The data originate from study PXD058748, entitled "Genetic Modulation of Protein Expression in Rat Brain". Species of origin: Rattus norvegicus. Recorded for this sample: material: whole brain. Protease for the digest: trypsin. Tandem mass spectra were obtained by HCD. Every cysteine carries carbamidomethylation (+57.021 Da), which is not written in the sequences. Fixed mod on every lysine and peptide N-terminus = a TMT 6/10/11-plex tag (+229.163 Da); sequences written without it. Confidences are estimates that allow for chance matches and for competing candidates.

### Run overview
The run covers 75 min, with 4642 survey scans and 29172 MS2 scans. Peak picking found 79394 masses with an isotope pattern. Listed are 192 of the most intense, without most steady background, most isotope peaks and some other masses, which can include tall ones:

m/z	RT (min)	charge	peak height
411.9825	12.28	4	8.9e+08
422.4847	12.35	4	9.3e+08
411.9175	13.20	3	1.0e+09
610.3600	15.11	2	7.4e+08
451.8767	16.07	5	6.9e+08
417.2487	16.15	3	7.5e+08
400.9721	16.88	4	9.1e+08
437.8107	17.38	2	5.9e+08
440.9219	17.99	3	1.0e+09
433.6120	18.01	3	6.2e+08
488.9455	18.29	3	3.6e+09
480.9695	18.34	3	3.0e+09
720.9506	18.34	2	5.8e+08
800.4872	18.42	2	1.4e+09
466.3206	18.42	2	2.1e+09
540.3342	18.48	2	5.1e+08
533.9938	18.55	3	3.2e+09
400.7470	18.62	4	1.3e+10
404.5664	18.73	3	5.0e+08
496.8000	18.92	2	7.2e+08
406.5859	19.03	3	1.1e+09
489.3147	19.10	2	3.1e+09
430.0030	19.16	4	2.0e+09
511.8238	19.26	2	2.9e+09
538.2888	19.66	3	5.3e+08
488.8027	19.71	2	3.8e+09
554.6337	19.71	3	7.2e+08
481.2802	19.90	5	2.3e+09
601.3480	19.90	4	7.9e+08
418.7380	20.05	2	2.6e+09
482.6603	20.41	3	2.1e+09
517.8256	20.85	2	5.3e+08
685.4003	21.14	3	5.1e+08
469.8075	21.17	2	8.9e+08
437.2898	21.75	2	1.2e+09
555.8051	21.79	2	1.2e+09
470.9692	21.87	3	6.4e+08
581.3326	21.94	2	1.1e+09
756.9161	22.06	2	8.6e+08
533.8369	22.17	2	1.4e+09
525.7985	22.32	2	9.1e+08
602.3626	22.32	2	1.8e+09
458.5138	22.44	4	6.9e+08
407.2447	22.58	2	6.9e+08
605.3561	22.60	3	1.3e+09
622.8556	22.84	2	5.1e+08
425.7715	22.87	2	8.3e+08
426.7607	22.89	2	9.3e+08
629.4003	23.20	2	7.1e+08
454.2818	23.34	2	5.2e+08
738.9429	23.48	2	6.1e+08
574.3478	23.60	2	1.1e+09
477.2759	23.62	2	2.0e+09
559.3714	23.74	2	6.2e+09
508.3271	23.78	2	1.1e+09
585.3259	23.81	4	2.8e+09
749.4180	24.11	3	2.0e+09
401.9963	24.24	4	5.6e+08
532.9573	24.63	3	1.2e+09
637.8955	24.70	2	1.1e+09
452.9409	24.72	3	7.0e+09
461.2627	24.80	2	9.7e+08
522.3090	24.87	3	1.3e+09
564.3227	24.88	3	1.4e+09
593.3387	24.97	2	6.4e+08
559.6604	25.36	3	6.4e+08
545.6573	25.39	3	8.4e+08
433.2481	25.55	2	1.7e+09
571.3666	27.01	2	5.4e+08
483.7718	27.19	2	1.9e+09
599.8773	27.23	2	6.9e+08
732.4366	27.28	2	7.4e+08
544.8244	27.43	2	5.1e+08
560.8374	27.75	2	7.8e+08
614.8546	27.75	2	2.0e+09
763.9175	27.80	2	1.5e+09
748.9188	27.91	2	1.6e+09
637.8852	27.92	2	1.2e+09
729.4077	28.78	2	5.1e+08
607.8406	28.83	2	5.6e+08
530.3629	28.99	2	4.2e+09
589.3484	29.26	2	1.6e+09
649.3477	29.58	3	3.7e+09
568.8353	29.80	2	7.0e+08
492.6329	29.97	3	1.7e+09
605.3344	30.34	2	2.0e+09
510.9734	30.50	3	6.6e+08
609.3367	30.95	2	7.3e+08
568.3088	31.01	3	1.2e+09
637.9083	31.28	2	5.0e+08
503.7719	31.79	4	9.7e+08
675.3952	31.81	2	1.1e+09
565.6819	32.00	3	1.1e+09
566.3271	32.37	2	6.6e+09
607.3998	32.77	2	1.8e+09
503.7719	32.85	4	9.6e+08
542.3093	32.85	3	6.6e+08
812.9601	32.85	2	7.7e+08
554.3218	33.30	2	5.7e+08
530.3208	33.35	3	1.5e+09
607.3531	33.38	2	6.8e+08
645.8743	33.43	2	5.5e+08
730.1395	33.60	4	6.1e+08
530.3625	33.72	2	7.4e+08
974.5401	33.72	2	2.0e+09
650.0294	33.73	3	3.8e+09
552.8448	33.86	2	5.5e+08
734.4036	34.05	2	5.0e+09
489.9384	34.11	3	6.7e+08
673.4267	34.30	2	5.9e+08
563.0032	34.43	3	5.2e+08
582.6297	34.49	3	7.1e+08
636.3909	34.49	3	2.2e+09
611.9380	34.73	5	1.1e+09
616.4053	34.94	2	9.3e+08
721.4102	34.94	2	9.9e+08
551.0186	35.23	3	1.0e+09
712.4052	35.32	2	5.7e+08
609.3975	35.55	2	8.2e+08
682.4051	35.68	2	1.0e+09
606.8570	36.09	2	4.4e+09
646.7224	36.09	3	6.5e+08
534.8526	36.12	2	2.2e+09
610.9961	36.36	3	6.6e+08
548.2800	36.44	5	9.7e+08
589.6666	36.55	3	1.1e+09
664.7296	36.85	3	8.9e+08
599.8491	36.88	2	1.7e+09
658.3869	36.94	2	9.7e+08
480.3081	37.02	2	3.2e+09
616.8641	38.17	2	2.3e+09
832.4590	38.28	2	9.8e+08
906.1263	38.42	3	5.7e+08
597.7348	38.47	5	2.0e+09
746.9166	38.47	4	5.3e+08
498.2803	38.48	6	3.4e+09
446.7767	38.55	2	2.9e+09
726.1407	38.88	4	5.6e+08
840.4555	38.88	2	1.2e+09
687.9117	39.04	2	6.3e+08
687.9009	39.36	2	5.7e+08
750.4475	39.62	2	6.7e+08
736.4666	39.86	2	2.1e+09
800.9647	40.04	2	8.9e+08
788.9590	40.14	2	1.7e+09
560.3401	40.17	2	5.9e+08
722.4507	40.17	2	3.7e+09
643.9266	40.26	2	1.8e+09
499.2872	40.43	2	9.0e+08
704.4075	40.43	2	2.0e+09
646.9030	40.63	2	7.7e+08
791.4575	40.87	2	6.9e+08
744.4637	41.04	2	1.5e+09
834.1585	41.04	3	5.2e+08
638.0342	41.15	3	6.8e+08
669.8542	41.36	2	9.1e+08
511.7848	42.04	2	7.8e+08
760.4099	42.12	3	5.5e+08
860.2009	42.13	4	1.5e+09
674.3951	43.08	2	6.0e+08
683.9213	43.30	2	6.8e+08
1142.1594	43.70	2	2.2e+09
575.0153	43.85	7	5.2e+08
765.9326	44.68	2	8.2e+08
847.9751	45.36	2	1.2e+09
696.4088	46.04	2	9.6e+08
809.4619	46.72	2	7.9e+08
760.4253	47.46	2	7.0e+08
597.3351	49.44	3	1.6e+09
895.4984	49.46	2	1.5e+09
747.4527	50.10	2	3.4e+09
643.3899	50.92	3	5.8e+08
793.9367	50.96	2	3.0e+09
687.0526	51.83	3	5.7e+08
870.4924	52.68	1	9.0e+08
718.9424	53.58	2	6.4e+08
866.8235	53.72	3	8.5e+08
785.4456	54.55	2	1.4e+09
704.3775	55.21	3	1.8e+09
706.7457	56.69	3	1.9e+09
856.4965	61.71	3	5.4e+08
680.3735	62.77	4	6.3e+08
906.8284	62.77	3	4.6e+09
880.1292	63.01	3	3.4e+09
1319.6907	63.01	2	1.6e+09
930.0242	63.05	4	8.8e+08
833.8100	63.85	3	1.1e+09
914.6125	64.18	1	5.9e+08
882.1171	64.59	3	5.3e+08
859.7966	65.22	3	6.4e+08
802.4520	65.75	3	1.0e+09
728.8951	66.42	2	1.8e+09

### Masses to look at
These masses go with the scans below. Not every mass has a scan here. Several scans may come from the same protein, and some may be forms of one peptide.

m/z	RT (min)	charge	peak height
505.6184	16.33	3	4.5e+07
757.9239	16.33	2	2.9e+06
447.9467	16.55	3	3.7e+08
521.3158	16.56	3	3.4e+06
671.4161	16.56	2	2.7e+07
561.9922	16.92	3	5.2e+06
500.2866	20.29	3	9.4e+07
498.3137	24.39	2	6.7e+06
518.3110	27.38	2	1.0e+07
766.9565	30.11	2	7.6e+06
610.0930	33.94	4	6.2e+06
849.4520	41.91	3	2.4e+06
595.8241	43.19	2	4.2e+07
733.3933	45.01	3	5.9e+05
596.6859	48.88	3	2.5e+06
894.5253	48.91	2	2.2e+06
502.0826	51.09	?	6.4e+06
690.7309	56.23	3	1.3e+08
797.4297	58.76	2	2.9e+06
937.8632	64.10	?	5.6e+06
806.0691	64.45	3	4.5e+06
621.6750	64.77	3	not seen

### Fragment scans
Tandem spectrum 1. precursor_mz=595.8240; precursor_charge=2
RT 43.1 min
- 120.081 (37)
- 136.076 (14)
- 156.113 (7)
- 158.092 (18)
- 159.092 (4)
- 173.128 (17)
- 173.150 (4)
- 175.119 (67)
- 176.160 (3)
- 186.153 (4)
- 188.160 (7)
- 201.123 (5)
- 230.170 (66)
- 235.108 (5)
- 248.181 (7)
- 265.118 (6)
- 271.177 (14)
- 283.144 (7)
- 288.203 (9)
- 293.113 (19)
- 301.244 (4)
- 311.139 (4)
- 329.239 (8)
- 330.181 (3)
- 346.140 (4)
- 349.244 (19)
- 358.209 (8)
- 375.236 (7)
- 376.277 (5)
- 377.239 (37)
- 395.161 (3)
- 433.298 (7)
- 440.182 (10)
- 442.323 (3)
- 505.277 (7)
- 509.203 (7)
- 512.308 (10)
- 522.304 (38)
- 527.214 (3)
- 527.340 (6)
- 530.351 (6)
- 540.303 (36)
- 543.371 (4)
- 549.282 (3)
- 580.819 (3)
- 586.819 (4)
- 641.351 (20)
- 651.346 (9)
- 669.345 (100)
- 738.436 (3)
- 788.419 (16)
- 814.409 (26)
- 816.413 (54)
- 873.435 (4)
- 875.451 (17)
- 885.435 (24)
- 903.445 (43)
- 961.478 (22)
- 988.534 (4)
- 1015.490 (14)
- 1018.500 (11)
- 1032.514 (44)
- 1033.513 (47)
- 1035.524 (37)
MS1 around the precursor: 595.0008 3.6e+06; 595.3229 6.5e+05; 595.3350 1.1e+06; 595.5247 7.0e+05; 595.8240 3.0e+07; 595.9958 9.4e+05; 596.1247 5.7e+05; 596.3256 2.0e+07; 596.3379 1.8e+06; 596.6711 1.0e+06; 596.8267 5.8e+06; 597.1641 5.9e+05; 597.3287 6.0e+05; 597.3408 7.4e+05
Peptide: FYEFSIR
Match probability: 99%
Other possibilities: none in contention
Fragment assignments:
669.345  b3
175.119  y1
230.170  whole tag
816.413  b4
903.445  b5
522.304  y4
377.239  b1
120.081  F immonium
540.303  b2
814.409  y6
885.435  b5-H2O
641.351  a3
293.113  int. YE
349.244  a1
158.092  y1-NH3
173.128  int. SI-CO
875.451  a5
788.419  a4
136.076  Y immonium
271.177  y2-NH3
512.308  a2
440.182  int. YEF
651.346  y5
288.203  y2
358.209  y3-NH3
505.277  y4-NH3
375.236  y3
265.118  int. YE-CO
201.123  int. SI
235.108  int. FS
586.819  p-H2O 2+
527.214  int. YEFS

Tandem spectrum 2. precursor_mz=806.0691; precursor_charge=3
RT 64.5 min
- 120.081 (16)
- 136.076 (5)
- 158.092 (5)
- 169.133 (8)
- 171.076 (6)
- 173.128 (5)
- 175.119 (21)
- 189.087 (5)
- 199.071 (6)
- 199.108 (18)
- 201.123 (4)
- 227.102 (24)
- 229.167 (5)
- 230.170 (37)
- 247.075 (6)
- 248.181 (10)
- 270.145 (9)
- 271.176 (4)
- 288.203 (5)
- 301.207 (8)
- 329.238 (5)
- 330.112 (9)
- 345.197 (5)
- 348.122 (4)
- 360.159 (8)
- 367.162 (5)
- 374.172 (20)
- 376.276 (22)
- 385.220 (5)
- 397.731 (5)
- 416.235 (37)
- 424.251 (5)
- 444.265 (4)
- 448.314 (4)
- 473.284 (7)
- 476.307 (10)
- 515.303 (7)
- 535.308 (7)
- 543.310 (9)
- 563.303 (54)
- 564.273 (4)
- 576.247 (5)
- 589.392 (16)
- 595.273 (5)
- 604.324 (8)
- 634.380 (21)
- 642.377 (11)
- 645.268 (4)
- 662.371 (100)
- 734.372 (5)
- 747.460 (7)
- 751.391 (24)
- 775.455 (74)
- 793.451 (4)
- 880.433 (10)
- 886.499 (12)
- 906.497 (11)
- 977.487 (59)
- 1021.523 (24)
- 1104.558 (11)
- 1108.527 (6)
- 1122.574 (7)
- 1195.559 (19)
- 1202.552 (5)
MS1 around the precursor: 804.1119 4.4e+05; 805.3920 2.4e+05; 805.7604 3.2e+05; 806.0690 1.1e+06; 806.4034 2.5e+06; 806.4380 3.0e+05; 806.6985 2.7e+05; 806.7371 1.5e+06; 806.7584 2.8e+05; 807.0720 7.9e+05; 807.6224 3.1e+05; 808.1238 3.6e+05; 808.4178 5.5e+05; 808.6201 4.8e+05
Peptide: ADFVLMDTVSMPEFMANLR
Match probability: 99%
Other possibilities: none in contention
Fragment assignments:
662.371  b4
775.455  b5
977.487  y8
563.303  b3
416.235  b2
230.170  whole tag
1021.523  b7
227.102  int. PE
751.391  y6
634.380  a4
175.119  y1
374.172  int. PEF
1195.559  y10
199.108  int. PE-CO
120.081  F immonium
1104.558  b8-H2O
906.497  b6
880.433  y7
330.112  int. MDT-H2O
301.207  b1
360.159  int. LMD
604.324  y5
473.284  y4
535.308  a3
1122.574  b8
747.460  a5
247.075  int. MD
1108.527  y9
158.092  y1-NH3
734.372  y6-NH3
576.247  int. PEFMA
385.220  y3-NH3
173.128  int. TV-CO
288.203  y2
271.176  y2-NH3
201.123  int. TV
348.122  int. MDT

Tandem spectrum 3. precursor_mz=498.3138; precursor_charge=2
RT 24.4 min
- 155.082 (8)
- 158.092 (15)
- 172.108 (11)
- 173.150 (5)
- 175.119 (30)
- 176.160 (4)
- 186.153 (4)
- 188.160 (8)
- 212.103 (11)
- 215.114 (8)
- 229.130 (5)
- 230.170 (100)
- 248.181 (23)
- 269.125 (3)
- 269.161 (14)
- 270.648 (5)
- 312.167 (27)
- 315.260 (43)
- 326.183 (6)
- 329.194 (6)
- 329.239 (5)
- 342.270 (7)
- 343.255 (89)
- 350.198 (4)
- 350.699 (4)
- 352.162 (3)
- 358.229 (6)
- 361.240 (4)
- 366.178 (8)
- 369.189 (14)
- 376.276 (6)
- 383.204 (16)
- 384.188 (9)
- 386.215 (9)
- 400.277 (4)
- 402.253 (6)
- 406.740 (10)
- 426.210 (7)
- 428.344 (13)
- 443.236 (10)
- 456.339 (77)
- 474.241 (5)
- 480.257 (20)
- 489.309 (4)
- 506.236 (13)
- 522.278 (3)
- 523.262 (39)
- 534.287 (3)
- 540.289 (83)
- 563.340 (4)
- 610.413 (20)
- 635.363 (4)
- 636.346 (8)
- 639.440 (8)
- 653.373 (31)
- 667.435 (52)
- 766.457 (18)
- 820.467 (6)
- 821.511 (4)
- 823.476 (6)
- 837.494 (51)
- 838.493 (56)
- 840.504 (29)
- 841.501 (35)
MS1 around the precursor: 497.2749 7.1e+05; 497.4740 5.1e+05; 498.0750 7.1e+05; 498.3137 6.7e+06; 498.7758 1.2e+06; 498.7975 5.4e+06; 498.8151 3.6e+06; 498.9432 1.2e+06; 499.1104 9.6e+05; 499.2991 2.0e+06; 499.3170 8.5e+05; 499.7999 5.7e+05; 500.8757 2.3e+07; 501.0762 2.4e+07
Peptide: LLPGGPGR
Match probability: 99%
Other possibilities: none in contention
Fragment assignments:
230.170  whole tag
343.255  b1
540.289  y6
456.339  b2
667.435  b5
315.260  a1
523.262  y6-NH3
653.373  y7
175.119  y1
312.167  y3-NH3
610.413  b4
158.092  y1-NH3
369.189  y4-NH3
428.344  a2
212.103  int. PGG
443.236  y5
386.215  y4
366.178  int. PGGPG
636.346  y7-NH3
155.082  int. PG
639.440  a5
215.114  y2-NH3
426.210  y5-NH3
329.194  y3
270.648  y6 2+
489.309  p-H2O 2+
821.511  b7
269.125  int. GGPG

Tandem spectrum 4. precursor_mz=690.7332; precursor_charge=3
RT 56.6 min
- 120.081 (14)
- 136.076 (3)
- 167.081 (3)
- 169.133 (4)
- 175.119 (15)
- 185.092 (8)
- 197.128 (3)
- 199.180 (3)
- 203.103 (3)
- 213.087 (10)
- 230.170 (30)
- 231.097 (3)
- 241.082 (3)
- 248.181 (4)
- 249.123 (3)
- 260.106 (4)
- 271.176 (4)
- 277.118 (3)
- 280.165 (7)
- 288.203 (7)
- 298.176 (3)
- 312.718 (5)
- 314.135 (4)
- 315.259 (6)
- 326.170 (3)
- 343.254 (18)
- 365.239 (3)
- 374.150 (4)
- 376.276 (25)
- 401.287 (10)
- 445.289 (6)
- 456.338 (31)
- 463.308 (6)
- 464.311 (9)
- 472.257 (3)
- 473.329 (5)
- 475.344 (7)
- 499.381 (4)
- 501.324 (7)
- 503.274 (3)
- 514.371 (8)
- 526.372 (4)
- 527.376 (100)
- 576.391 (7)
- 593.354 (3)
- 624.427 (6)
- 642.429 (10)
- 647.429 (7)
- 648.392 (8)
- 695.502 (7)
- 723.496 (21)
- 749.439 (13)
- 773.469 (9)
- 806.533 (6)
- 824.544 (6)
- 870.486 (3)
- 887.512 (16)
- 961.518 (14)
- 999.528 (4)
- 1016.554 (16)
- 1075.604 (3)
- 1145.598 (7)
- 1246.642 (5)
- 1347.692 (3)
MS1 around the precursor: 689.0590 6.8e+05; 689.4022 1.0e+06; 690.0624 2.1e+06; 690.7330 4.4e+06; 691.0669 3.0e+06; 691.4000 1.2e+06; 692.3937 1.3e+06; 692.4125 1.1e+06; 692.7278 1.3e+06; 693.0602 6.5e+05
Peptide: ILAPVTTEENMQILLR
Match probability: 99%
Other possibilities: none in contention
Fragment assignments:
527.376  b3
456.338  b2
230.170  whole tag
723.496  b5
343.254  b1
1016.554  y8
887.512  y7
175.119  y1
213.087  int. TE-H2O
401.287  y3
642.429  y5
773.469  y6
514.371  y4
185.092  int. TT-H2O
695.502  a5
288.203  y2
1145.598  y9
280.165  int. PVT-H2O
315.259  a1
806.533  b6-H2O
624.427  b4
824.544  b6
1246.642  y10
499.381  a3
271.176  y2-NH3
374.150  int. NMQ
260.106  int. MQ
169.133  int. PV-CO
999.528  y8-NH3
298.176  int. PVT
203.103  int. TT
1347.692  y11
231.097  int. TE
870.486  y7-NH3
197.128  int. PV
Likely interfering peptide: TGLFTPDLAFEATVK (3+, m/z 690.06): y1 376.276, y2 475.344, b3 501.324, y3 576.391, y4 647.429, b4 648.392, b5 749.439, b7 961.518

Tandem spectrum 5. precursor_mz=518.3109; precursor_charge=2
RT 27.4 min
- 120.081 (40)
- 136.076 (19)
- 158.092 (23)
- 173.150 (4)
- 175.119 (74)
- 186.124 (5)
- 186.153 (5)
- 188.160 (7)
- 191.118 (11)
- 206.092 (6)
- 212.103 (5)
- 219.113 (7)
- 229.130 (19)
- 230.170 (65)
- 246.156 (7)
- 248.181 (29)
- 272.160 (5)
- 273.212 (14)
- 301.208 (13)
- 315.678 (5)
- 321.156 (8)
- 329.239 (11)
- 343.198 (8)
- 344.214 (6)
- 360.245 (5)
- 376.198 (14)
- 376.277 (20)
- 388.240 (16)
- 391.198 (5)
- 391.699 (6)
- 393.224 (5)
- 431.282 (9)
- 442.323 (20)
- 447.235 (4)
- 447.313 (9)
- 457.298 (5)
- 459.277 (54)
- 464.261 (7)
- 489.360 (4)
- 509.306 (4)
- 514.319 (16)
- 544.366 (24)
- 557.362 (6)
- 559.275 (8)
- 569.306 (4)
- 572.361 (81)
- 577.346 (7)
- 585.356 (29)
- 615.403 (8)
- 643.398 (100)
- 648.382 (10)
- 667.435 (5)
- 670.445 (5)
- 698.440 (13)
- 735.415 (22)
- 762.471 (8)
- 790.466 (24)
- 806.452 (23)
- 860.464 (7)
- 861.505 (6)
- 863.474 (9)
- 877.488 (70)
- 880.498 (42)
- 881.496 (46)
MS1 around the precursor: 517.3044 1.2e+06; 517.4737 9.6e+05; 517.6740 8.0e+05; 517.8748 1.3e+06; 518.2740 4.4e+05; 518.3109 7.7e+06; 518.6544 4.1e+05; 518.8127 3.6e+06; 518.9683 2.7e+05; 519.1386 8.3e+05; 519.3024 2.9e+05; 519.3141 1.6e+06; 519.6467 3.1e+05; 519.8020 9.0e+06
Peptide: ASALAFAR
Match probability: 99%
Other possibilities: none in contention
Fragment assignments:
643.398  b5
572.361  b4
175.119  y1
230.170  whole tag
459.277  b3
120.081  F immonium
544.366  a4
790.466  b6
158.092  y1-NH3
735.415  y7
229.130  y2-NH3
388.240  b2
376.198  y3-NH3
273.212  a1
301.208  b1
191.118  int. AF-CO
648.382  y6
431.282  a3
615.403  a5
343.198  int. SALA
762.471  a6
246.156  y2
219.113  int. AF
464.261  y4
577.346  y5
861.505  b7
360.245  a2
393.224  y3
272.160  int. SAL
447.235  y4-NH3
509.306  p-H2O 2+

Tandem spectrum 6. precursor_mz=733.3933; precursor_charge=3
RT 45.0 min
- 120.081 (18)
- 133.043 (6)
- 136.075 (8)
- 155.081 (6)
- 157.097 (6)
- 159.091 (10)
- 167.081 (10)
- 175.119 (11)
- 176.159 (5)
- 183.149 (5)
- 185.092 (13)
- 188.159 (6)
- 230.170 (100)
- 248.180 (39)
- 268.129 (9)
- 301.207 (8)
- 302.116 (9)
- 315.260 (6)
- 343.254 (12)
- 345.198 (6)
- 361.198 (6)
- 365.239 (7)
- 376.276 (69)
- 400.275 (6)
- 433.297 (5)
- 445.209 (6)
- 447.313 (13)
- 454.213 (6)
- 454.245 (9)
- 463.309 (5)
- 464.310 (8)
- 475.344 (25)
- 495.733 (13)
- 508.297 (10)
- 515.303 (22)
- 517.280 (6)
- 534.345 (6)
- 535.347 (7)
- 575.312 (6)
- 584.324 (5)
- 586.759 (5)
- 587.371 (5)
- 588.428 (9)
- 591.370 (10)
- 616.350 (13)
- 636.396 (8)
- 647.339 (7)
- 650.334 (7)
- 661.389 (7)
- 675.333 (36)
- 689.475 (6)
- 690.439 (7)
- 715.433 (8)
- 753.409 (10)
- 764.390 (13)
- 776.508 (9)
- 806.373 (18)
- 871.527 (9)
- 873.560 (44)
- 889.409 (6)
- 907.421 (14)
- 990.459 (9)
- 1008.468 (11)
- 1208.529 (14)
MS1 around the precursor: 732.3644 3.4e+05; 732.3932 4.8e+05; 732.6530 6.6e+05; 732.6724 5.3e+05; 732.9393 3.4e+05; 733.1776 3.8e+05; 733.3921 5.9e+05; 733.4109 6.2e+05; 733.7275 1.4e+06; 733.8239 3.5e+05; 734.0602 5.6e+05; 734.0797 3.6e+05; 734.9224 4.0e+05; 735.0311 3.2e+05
Peptide: AVDCMTTMSVPSTLVK
Match probability: 99%
Other possibilities: none in contention
Fragment assignments:
230.170  whole tag
376.276  y1
873.560  y6
675.333  b4
475.344  y2
515.303  b3
806.373  b5
1208.529  b9-H2O
907.421  b6
1008.468  b7
776.508  y5
990.459  b7-H2O
588.428  y3
301.207  b1
647.339  a4
689.475  y4
400.275  b2
133.043  C(cam) immonium
889.409  b6-H2O

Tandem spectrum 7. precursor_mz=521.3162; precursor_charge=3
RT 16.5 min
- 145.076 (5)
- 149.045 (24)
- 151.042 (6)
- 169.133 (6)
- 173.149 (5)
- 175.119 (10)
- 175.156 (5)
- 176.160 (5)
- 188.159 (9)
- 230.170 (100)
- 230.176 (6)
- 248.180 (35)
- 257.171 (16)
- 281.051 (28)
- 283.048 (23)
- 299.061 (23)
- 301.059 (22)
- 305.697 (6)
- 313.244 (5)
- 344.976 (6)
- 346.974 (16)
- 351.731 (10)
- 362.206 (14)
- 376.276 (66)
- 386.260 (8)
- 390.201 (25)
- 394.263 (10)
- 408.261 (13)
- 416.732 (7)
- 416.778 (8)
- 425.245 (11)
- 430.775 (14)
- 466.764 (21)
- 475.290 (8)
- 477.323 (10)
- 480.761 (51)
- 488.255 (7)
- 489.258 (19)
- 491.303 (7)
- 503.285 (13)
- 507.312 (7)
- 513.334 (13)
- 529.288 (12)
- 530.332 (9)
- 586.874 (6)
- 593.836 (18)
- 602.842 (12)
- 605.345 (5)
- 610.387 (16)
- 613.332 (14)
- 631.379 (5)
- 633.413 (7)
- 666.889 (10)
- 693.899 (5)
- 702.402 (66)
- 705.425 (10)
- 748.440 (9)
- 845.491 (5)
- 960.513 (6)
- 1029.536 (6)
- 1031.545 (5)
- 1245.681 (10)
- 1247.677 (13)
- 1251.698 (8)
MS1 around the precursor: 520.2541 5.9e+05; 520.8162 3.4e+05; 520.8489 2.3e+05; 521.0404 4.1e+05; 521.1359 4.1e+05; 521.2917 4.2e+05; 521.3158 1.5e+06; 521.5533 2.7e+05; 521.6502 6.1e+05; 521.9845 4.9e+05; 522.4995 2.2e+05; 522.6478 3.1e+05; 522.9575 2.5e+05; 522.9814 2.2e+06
Peptide: CIKPNDK
Match probability: 99%
Other possibilities: none in contention
Fragment assignments:
230.170  whole tag
376.276  y1
702.402  y4
390.201  b1
593.836  b6 2+
362.206  a1
430.775  b3 2+
503.285  b2
530.332  y5 2+
475.290  a2
491.303  y2
586.874  y6 2+
605.345  y3

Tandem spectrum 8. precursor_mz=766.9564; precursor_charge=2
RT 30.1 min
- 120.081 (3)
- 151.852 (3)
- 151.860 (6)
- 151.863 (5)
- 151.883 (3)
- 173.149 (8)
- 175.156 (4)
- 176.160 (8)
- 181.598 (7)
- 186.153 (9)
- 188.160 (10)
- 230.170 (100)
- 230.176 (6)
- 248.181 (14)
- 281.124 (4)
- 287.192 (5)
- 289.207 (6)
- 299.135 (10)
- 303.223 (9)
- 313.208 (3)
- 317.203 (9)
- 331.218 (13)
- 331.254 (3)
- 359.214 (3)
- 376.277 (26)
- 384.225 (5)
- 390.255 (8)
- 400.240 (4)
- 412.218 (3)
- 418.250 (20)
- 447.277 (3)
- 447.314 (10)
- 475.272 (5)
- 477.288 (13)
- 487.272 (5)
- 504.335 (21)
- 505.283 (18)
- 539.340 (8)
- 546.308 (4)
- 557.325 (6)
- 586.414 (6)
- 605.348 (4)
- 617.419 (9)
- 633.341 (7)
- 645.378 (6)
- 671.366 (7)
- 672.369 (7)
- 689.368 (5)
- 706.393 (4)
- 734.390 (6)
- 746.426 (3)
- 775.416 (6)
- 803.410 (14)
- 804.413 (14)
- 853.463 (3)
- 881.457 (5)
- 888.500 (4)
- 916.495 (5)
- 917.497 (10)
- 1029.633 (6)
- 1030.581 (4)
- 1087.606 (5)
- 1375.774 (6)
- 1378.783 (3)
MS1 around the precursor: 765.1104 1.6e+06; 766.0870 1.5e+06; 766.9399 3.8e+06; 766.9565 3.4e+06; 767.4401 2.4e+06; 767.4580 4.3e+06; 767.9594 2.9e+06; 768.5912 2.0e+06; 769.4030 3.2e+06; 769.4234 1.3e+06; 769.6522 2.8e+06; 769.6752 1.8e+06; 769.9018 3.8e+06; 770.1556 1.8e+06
Peptide: TSSPSNLLGAK
Match probability: 99%
Other possibilities: none in contention
Fragment assignments:
230.170  whole tag
376.277  y1
504.335  y3
418.250  b2
505.283  b3
804.413  b6 iso1
803.410  b6
477.288  a3
331.218  b1
299.135  int. PSN
447.314  y2
617.419  y4
303.223  a1
390.255  a2
775.416  a6
916.495  b7
487.272  b3-H2O
689.368  b5
400.240  b2-H2O
281.124  int. PSN-H2O
888.500  a7
412.218  int. PSNL

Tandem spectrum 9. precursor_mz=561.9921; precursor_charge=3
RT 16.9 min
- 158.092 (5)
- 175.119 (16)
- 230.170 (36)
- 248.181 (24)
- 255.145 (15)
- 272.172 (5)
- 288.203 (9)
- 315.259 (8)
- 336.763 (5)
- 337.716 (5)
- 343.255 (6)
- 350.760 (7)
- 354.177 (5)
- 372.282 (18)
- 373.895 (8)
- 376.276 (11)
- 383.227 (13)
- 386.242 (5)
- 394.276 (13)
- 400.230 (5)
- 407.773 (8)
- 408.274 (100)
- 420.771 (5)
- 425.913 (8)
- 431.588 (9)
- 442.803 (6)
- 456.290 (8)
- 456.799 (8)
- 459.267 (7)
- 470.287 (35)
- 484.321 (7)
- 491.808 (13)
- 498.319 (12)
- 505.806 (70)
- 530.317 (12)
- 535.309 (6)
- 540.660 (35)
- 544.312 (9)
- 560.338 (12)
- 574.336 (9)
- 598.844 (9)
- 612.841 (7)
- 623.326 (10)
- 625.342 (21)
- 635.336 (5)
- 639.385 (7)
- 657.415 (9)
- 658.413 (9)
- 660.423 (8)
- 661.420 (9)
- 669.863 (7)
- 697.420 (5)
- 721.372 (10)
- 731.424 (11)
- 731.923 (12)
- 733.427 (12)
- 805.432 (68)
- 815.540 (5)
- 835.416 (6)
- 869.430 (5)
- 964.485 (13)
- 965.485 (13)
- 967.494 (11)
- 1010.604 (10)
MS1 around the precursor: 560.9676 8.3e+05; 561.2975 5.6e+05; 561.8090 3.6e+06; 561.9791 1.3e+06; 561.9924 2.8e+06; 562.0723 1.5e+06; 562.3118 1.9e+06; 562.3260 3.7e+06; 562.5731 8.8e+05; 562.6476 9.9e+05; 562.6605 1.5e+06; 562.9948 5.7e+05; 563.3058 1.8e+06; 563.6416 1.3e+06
Peptide: IKDPM(ox)PQGAPR
Match probability: 99%
Other possibilities: none in contention
Fragment assignments:
408.274  b3 2+
805.432  y8-CH4SO
230.170  whole tag
540.660  p-CH4SO 3+
625.342  y6
175.119  y1
255.145  y2-NH3
530.317  b5 2+
456.799  b4 2+
315.259  a1
350.760  b2 2+
343.255  b1
400.230  y4
815.540  b3
354.177  int. PQGA
158.092  y1-NH3
869.430  y8
272.172  y2

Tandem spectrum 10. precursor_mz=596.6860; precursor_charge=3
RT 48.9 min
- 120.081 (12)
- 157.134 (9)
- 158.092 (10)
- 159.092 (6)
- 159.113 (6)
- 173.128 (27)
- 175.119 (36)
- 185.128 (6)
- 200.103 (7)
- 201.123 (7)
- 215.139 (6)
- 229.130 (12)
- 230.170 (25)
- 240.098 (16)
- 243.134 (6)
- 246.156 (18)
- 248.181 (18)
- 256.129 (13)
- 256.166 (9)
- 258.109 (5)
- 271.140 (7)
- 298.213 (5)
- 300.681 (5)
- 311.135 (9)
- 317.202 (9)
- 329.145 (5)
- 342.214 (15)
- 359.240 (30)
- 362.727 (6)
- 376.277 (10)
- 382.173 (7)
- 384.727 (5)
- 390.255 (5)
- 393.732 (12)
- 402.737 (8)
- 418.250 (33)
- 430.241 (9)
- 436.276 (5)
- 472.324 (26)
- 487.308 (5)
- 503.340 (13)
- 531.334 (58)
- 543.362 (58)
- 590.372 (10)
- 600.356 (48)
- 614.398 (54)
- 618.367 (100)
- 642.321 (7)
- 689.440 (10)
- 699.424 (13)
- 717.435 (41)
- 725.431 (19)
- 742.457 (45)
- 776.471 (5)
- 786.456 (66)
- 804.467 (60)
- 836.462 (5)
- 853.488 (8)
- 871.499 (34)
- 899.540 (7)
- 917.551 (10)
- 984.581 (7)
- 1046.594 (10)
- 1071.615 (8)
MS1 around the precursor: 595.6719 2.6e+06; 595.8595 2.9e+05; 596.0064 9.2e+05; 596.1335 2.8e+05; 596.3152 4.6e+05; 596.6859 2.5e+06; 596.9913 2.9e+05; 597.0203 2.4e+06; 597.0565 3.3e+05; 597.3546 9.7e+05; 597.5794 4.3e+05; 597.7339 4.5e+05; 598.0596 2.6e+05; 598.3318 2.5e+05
Peptide: STLSVSLEQAAILAR
Match probability: 99%
Other possibilities: none in contention
Fragment assignments:
618.367  b4
786.456  b6-H2O
804.467  b6
531.334  b3
543.362  y5
614.398  y6
600.356  b4-H2O
742.457  y7
717.435  b5
175.119  y1
871.499  y8
418.250  b2
359.240  y3
173.128  int. LS-CO
472.324  y4
230.170  whole tag
725.431  y7-NH3
246.156  y2
240.098  int. EQ-H2O
342.214  y3-NH3
699.424  b5-H2O
503.340  a3
229.130  y2-NH3
1046.594  b8
590.372  a4
158.092  y1-NH3
689.440  a5
917.551  b7
311.135  int. EQA-H2O
317.202  b1
256.166  int. AAI
157.134  int. AI-CO
1071.615  y10
853.488  y8-H2O
899.540  b7-H2O
271.140  int. QAA
201.123  int. LS
984.581  y9
200.103  int. QA
185.128  int. AI
243.134  int. LE
215.139  int. TL
390.255  a2
776.471  a6
329.145  int. EQA
298.213  int. AIL
258.109  int. EQ

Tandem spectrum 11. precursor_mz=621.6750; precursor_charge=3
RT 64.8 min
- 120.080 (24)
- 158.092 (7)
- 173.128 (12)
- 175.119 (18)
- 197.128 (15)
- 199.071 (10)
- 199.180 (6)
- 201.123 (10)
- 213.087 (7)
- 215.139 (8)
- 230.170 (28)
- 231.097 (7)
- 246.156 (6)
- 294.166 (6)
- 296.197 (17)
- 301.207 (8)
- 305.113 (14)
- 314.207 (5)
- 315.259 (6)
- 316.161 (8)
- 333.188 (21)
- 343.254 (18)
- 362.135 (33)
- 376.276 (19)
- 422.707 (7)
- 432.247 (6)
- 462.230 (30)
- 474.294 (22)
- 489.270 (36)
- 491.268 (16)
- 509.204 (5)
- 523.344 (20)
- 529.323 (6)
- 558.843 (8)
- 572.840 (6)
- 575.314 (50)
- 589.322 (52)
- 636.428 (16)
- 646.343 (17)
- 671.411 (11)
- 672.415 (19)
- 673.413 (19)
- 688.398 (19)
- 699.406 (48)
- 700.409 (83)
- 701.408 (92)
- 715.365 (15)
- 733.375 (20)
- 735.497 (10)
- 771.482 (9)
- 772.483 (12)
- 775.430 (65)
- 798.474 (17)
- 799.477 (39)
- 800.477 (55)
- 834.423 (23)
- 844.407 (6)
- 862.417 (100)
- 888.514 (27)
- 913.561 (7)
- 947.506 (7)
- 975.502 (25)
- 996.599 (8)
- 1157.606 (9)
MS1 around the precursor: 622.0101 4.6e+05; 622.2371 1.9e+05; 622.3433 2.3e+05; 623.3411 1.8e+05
Peptide: LMDGSEILSLLESAR
Match probability: 99%
Other possibilities: none in contention
Fragment assignments:
862.417  b6
775.430  y7
589.322  b3
575.314  y5
462.230  y4
230.170  whole tag
888.514  y8
975.502  b7
834.423  a6
474.294  b2
333.188  y3
733.375  b5
688.398  y6
175.119  y1
343.254  b1
646.343  b4
296.197  int. ILS-H2O
715.365  b5-H2O
1157.606  b9-H2O
316.161  y3-NH3
947.506  a7
158.092  y1-NH3
315.259  a1
246.156  y2
844.407  b6-H2O
314.207  int. ILS

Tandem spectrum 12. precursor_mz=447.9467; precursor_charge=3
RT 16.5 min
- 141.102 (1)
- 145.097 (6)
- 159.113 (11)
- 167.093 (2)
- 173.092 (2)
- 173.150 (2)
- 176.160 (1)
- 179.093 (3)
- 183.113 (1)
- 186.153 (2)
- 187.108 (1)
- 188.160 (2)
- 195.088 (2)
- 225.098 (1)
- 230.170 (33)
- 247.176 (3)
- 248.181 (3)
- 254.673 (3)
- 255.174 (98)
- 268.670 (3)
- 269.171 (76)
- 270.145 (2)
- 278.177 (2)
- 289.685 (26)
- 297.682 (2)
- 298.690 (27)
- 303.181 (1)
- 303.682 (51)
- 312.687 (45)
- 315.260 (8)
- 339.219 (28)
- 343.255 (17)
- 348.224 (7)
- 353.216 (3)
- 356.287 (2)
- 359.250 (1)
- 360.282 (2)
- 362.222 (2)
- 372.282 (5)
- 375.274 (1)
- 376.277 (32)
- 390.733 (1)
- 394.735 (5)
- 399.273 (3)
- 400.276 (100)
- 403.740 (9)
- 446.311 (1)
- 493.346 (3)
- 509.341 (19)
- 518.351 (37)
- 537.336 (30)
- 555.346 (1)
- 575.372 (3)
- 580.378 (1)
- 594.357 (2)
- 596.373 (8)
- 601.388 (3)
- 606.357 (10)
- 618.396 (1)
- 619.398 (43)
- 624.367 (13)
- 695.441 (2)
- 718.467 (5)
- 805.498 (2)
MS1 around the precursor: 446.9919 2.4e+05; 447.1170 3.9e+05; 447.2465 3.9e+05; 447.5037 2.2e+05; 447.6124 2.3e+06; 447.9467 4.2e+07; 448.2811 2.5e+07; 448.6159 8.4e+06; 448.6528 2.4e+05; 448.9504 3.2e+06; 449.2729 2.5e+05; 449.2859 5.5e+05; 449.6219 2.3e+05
Peptide: LGHSVTAAK
Match probability: 99%
Other possibilities: none in contention
Fragment assignments:
400.276  b2
269.171  b3 2+
303.682  b4-H2O 2+
312.687  b4 2+
619.398  y4
518.351  y3
230.170  whole tag
376.277  y1
537.336  b3
509.341  a3
343.255  b1
624.367  b4
159.113  int. SV-CO
606.357  b4-H2O
403.740  b6-H2O 2+
315.260  a1
596.373  a4
145.097  int. TA-CO
372.282  a2
718.467  y5
353.216  b5-H2O 2+
601.388  y4-H2O
173.092  int. TA
805.498  y6
167.093  int. GH-CO
362.222  b5 2+
195.088  int. GH
225.098  int. HS
187.108  int. SV
359.250  y1-NH3

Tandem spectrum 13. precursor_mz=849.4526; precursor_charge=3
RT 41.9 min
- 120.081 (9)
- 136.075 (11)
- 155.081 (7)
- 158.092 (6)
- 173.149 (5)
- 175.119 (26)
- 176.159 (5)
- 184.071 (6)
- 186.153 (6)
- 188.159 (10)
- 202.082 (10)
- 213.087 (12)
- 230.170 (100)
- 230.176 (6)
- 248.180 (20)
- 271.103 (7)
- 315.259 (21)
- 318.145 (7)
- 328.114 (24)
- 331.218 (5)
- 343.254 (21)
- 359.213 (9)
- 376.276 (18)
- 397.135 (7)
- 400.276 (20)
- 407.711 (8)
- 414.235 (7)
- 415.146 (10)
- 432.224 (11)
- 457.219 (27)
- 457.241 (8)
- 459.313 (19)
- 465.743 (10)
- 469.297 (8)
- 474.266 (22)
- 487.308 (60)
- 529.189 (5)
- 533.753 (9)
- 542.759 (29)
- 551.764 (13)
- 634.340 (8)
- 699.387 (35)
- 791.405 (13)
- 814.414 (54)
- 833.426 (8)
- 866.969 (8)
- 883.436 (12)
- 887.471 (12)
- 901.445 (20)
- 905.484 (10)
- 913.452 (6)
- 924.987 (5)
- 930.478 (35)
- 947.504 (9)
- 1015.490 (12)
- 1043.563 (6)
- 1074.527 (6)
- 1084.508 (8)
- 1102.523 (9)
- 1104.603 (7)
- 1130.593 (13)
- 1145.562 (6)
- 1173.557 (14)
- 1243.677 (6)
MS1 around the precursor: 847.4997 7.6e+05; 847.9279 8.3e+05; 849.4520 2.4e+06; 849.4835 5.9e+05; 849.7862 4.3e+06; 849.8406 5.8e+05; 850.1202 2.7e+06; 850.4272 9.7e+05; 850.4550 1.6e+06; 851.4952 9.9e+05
Peptide: LGSPDDSNSALLSLPGYRPTTR
Match probability: 99%
Other possibilities: none in contention
Fragment assignments:
230.170  whole tag
487.308  b3
814.414  b6
699.387  b5
930.478  y8-NH3
175.119  y1
328.114  int. PDD
474.266  y4
315.259  a1
343.254  b1
400.276  b2
901.445  b7
459.313  a3
1173.557  b10
1130.593  y10-NH3
883.436  b7-H2O
1015.490  b8
213.087  int. PD
136.075  Y immonium
415.146  int. SPDD
202.082  int. SN
465.743  y8-NH3 2+
1102.523  b9
947.504  y8
1084.508  b9-H2O
457.241  y4-NH3
469.297  b3-H2O
833.426  y7-NH3
866.969  y16 2+
318.145  int. PGY
155.081  int. PG
1243.677  y11-NH3
158.092  y1-NH3
184.071  int. SN-H2O
1043.563  y9-NH3
1074.527  a9
1145.562  a10
529.189  int. PDDSN

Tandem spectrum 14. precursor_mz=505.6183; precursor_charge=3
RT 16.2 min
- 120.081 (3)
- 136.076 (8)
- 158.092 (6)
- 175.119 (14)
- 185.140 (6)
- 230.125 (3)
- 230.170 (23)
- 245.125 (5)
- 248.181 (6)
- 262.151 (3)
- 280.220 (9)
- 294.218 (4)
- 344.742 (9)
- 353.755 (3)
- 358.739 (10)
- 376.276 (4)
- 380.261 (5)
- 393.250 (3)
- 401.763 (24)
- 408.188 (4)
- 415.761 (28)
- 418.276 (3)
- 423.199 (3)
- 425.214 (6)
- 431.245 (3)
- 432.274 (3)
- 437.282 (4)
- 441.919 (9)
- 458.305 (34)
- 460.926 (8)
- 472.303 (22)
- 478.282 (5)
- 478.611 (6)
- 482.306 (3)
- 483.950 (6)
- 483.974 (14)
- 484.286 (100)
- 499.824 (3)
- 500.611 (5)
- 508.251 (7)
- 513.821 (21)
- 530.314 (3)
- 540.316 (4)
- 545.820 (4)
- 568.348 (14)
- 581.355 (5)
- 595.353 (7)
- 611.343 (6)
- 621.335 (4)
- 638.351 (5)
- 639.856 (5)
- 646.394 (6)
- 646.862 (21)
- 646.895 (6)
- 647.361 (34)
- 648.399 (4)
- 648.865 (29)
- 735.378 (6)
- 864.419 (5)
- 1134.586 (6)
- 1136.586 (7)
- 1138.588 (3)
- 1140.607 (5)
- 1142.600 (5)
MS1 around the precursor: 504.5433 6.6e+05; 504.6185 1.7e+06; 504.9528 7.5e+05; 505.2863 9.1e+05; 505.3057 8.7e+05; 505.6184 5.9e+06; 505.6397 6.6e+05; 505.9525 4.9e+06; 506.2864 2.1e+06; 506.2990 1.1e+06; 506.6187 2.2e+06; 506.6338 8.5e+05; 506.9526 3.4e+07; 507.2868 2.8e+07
Peptide: KENLM(ox)YSR
Match probability: 99%
Other possibilities: none in contention
Fragment assignments:
484.286  p-CH4SO 3+
415.761  b3 2+
230.170  whole tag
472.303  b4 2+
175.119  y1
358.739  b2 2+
136.076  Y immonium
508.251  y4-CH4SO
158.092  y1-NH3
425.214  y3
735.378  y6-CH4SO
245.125  y2-NH3
864.419  y7-CH4SO
294.218  b1 2+
408.188  y3-NH3
545.820  b5 2+
621.335  y5-CH4SO
262.151  y2

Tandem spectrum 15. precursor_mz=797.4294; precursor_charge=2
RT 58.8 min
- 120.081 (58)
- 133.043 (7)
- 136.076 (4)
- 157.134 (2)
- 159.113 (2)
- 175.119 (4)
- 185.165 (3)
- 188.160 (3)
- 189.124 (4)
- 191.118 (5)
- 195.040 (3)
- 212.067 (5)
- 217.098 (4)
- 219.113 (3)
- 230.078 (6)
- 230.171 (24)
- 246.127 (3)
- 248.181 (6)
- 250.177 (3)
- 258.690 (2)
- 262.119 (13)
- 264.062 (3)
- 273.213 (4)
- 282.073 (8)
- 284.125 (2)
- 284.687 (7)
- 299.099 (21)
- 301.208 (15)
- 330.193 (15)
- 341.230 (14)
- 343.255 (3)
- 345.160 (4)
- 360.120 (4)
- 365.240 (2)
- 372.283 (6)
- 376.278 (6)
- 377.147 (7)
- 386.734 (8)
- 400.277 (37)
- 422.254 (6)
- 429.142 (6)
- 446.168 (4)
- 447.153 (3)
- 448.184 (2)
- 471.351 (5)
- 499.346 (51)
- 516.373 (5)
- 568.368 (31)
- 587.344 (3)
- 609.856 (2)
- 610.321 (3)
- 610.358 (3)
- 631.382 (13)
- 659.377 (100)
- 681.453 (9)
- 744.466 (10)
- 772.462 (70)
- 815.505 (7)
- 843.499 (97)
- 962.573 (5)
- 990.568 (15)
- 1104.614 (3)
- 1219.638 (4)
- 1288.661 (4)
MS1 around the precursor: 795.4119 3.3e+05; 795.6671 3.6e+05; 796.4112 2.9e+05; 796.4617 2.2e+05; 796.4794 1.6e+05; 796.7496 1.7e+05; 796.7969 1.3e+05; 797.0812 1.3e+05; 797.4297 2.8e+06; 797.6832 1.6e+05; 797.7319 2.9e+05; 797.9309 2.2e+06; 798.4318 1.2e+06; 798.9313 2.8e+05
Peptide: AVVCLAFNDSVLG
Match probability: 99%
Other possibilities: none in contention
Fragment assignments:
659.377  b4
843.499  b6
772.462  b5
120.081  F immonium
499.346  b3
400.277  b2
230.171  whole tag
301.208  b1
990.568  b7
262.119  int. FN
631.382  a4
744.466  a5
133.043  C(cam) immonium
815.505  a6
377.147  int. FND
230.078  int. ND
372.283  a2
471.351  a3
962.573  a7
191.118  int. AF-CO
1219.638  b9
1288.661  b10-H2O
345.160  int. CLA
189.124  y2
273.213  a1
1104.614  b8
219.113  int. AF
448.184  int. AFND

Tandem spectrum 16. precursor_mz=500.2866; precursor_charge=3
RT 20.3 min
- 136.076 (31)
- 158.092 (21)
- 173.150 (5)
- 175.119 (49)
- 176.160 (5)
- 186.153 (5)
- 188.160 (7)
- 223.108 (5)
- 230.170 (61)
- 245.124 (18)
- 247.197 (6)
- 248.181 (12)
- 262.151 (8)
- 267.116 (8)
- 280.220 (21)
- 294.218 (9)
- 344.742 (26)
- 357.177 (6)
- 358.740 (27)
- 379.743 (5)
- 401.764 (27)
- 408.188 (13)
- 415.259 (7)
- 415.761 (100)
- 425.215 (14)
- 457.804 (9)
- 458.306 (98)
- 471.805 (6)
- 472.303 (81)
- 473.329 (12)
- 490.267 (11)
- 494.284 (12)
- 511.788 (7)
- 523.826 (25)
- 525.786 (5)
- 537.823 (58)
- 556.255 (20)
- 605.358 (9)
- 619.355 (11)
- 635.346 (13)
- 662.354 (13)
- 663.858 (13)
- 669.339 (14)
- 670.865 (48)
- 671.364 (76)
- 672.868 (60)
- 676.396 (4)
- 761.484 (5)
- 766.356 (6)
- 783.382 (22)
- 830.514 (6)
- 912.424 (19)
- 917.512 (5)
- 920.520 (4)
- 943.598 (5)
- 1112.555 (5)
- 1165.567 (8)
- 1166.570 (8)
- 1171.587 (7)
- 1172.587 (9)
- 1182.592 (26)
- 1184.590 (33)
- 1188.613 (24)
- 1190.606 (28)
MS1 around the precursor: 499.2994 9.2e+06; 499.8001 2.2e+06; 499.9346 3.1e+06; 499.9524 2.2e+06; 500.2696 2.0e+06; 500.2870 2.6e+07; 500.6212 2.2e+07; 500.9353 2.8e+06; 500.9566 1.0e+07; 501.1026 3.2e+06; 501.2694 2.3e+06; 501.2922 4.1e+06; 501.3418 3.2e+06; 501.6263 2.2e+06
Compared with scan 14, the neutral mass is about 16.00 Da lighter. Shared peaks include that scan's b1 2+, b2 2+, b3 2+, b4 2+, y1, y2 and y3. Shifted by that mass, divided by the ion's charge: that scan's b5 2+ to 537.823.
Peptide: KENLMYSR
Match probability: 99%
Other possibilities: none in contention
Fragment assignments:
415.761  b3 2+
472.303  b4 2+
230.170  whole tag
537.823  b5 2+
175.119  y1
136.076  Y immonium
358.740  b2 2+
783.382  y6
158.092  y1-NH3
556.255  y4
912.424  y7
245.124  y2-NH3
669.339  y5
425.215  y3
408.188  y3-NH3
494.284  p-H2O 3+
619.355  b6 2+
294.218  b1 2+
262.151  y2
830.514  b3
357.177  int. ENL
766.356  y6-NH3
943.598  b4

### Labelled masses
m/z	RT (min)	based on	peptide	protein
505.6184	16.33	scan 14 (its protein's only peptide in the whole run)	KENLM(ox)YSR	Gprin1 (rests on one peptide)
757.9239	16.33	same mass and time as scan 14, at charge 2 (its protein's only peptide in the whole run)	KENLM(ox)YSR	Gprin1 (rests on one peptide)
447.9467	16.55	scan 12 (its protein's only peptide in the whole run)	LGHSVTAAK	Sfxn3 (rests on one peptide)
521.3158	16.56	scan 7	CIKPNDK	Myo1d (or a close relative)
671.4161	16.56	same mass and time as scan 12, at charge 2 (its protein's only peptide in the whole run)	LGHSVTAAK	Sfxn3 (rests on one peptide)
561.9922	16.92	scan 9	IKDPM(ox)PQGAPR	Prex1
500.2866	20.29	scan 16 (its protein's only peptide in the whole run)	KENLMYSR	Gprin1 (rests on one peptide)
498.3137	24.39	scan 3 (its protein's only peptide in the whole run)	LLPGGPGR	Tmem178a (rests on one peptide)
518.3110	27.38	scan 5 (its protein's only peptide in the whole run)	ASALAFAR	Bdh2 (rests on one peptide)
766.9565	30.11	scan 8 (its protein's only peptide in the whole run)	TSSPSNLLGAK	P2ry12 (rests on one peptide)
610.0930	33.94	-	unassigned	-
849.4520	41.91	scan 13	LGSPDDSNSALLSLPGYRPTTR	Numa1
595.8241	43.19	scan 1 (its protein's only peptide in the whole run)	FYEFSIR	Cyria (rests on one peptide)
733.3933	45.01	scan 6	AVDCMTTMSVPSTLVK	Wdfy3
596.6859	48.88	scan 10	STLSVSLEQAAILAR	Prex1
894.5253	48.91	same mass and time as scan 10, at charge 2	STLSVSLEQAAILAR	Prex1
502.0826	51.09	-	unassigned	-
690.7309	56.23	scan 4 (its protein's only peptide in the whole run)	ILAPVTTEENMQILLR	Ric8b (rests on one peptide)
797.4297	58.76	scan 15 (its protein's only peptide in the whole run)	AVVCLAFNDSVLG	Mlst8 (rests on one peptide)
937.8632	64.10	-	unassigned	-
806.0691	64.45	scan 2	ADFVLMDTVSMPEFMANLR	Myo1d
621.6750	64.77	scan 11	LMDGSEILSLLESAR	Epb41l3

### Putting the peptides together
- Scans 2 and 7: 2 peptides of Unconventional myosin-Id (Myo1d, Q63357). These scans cover residues 12-30 and 589-595 of its 1006 residues. 1 of the peptides could also come from a close relative.
- Scans 9 and 10: 2 peptides of Phosphatidylinositol 3,4,5-trisphosphate-dependent Rac exchanger 1 protein (Prex1, A0A8I6GLR6). These scans cover residues 1577-1591 and 1623-1633 of its 1646 residues.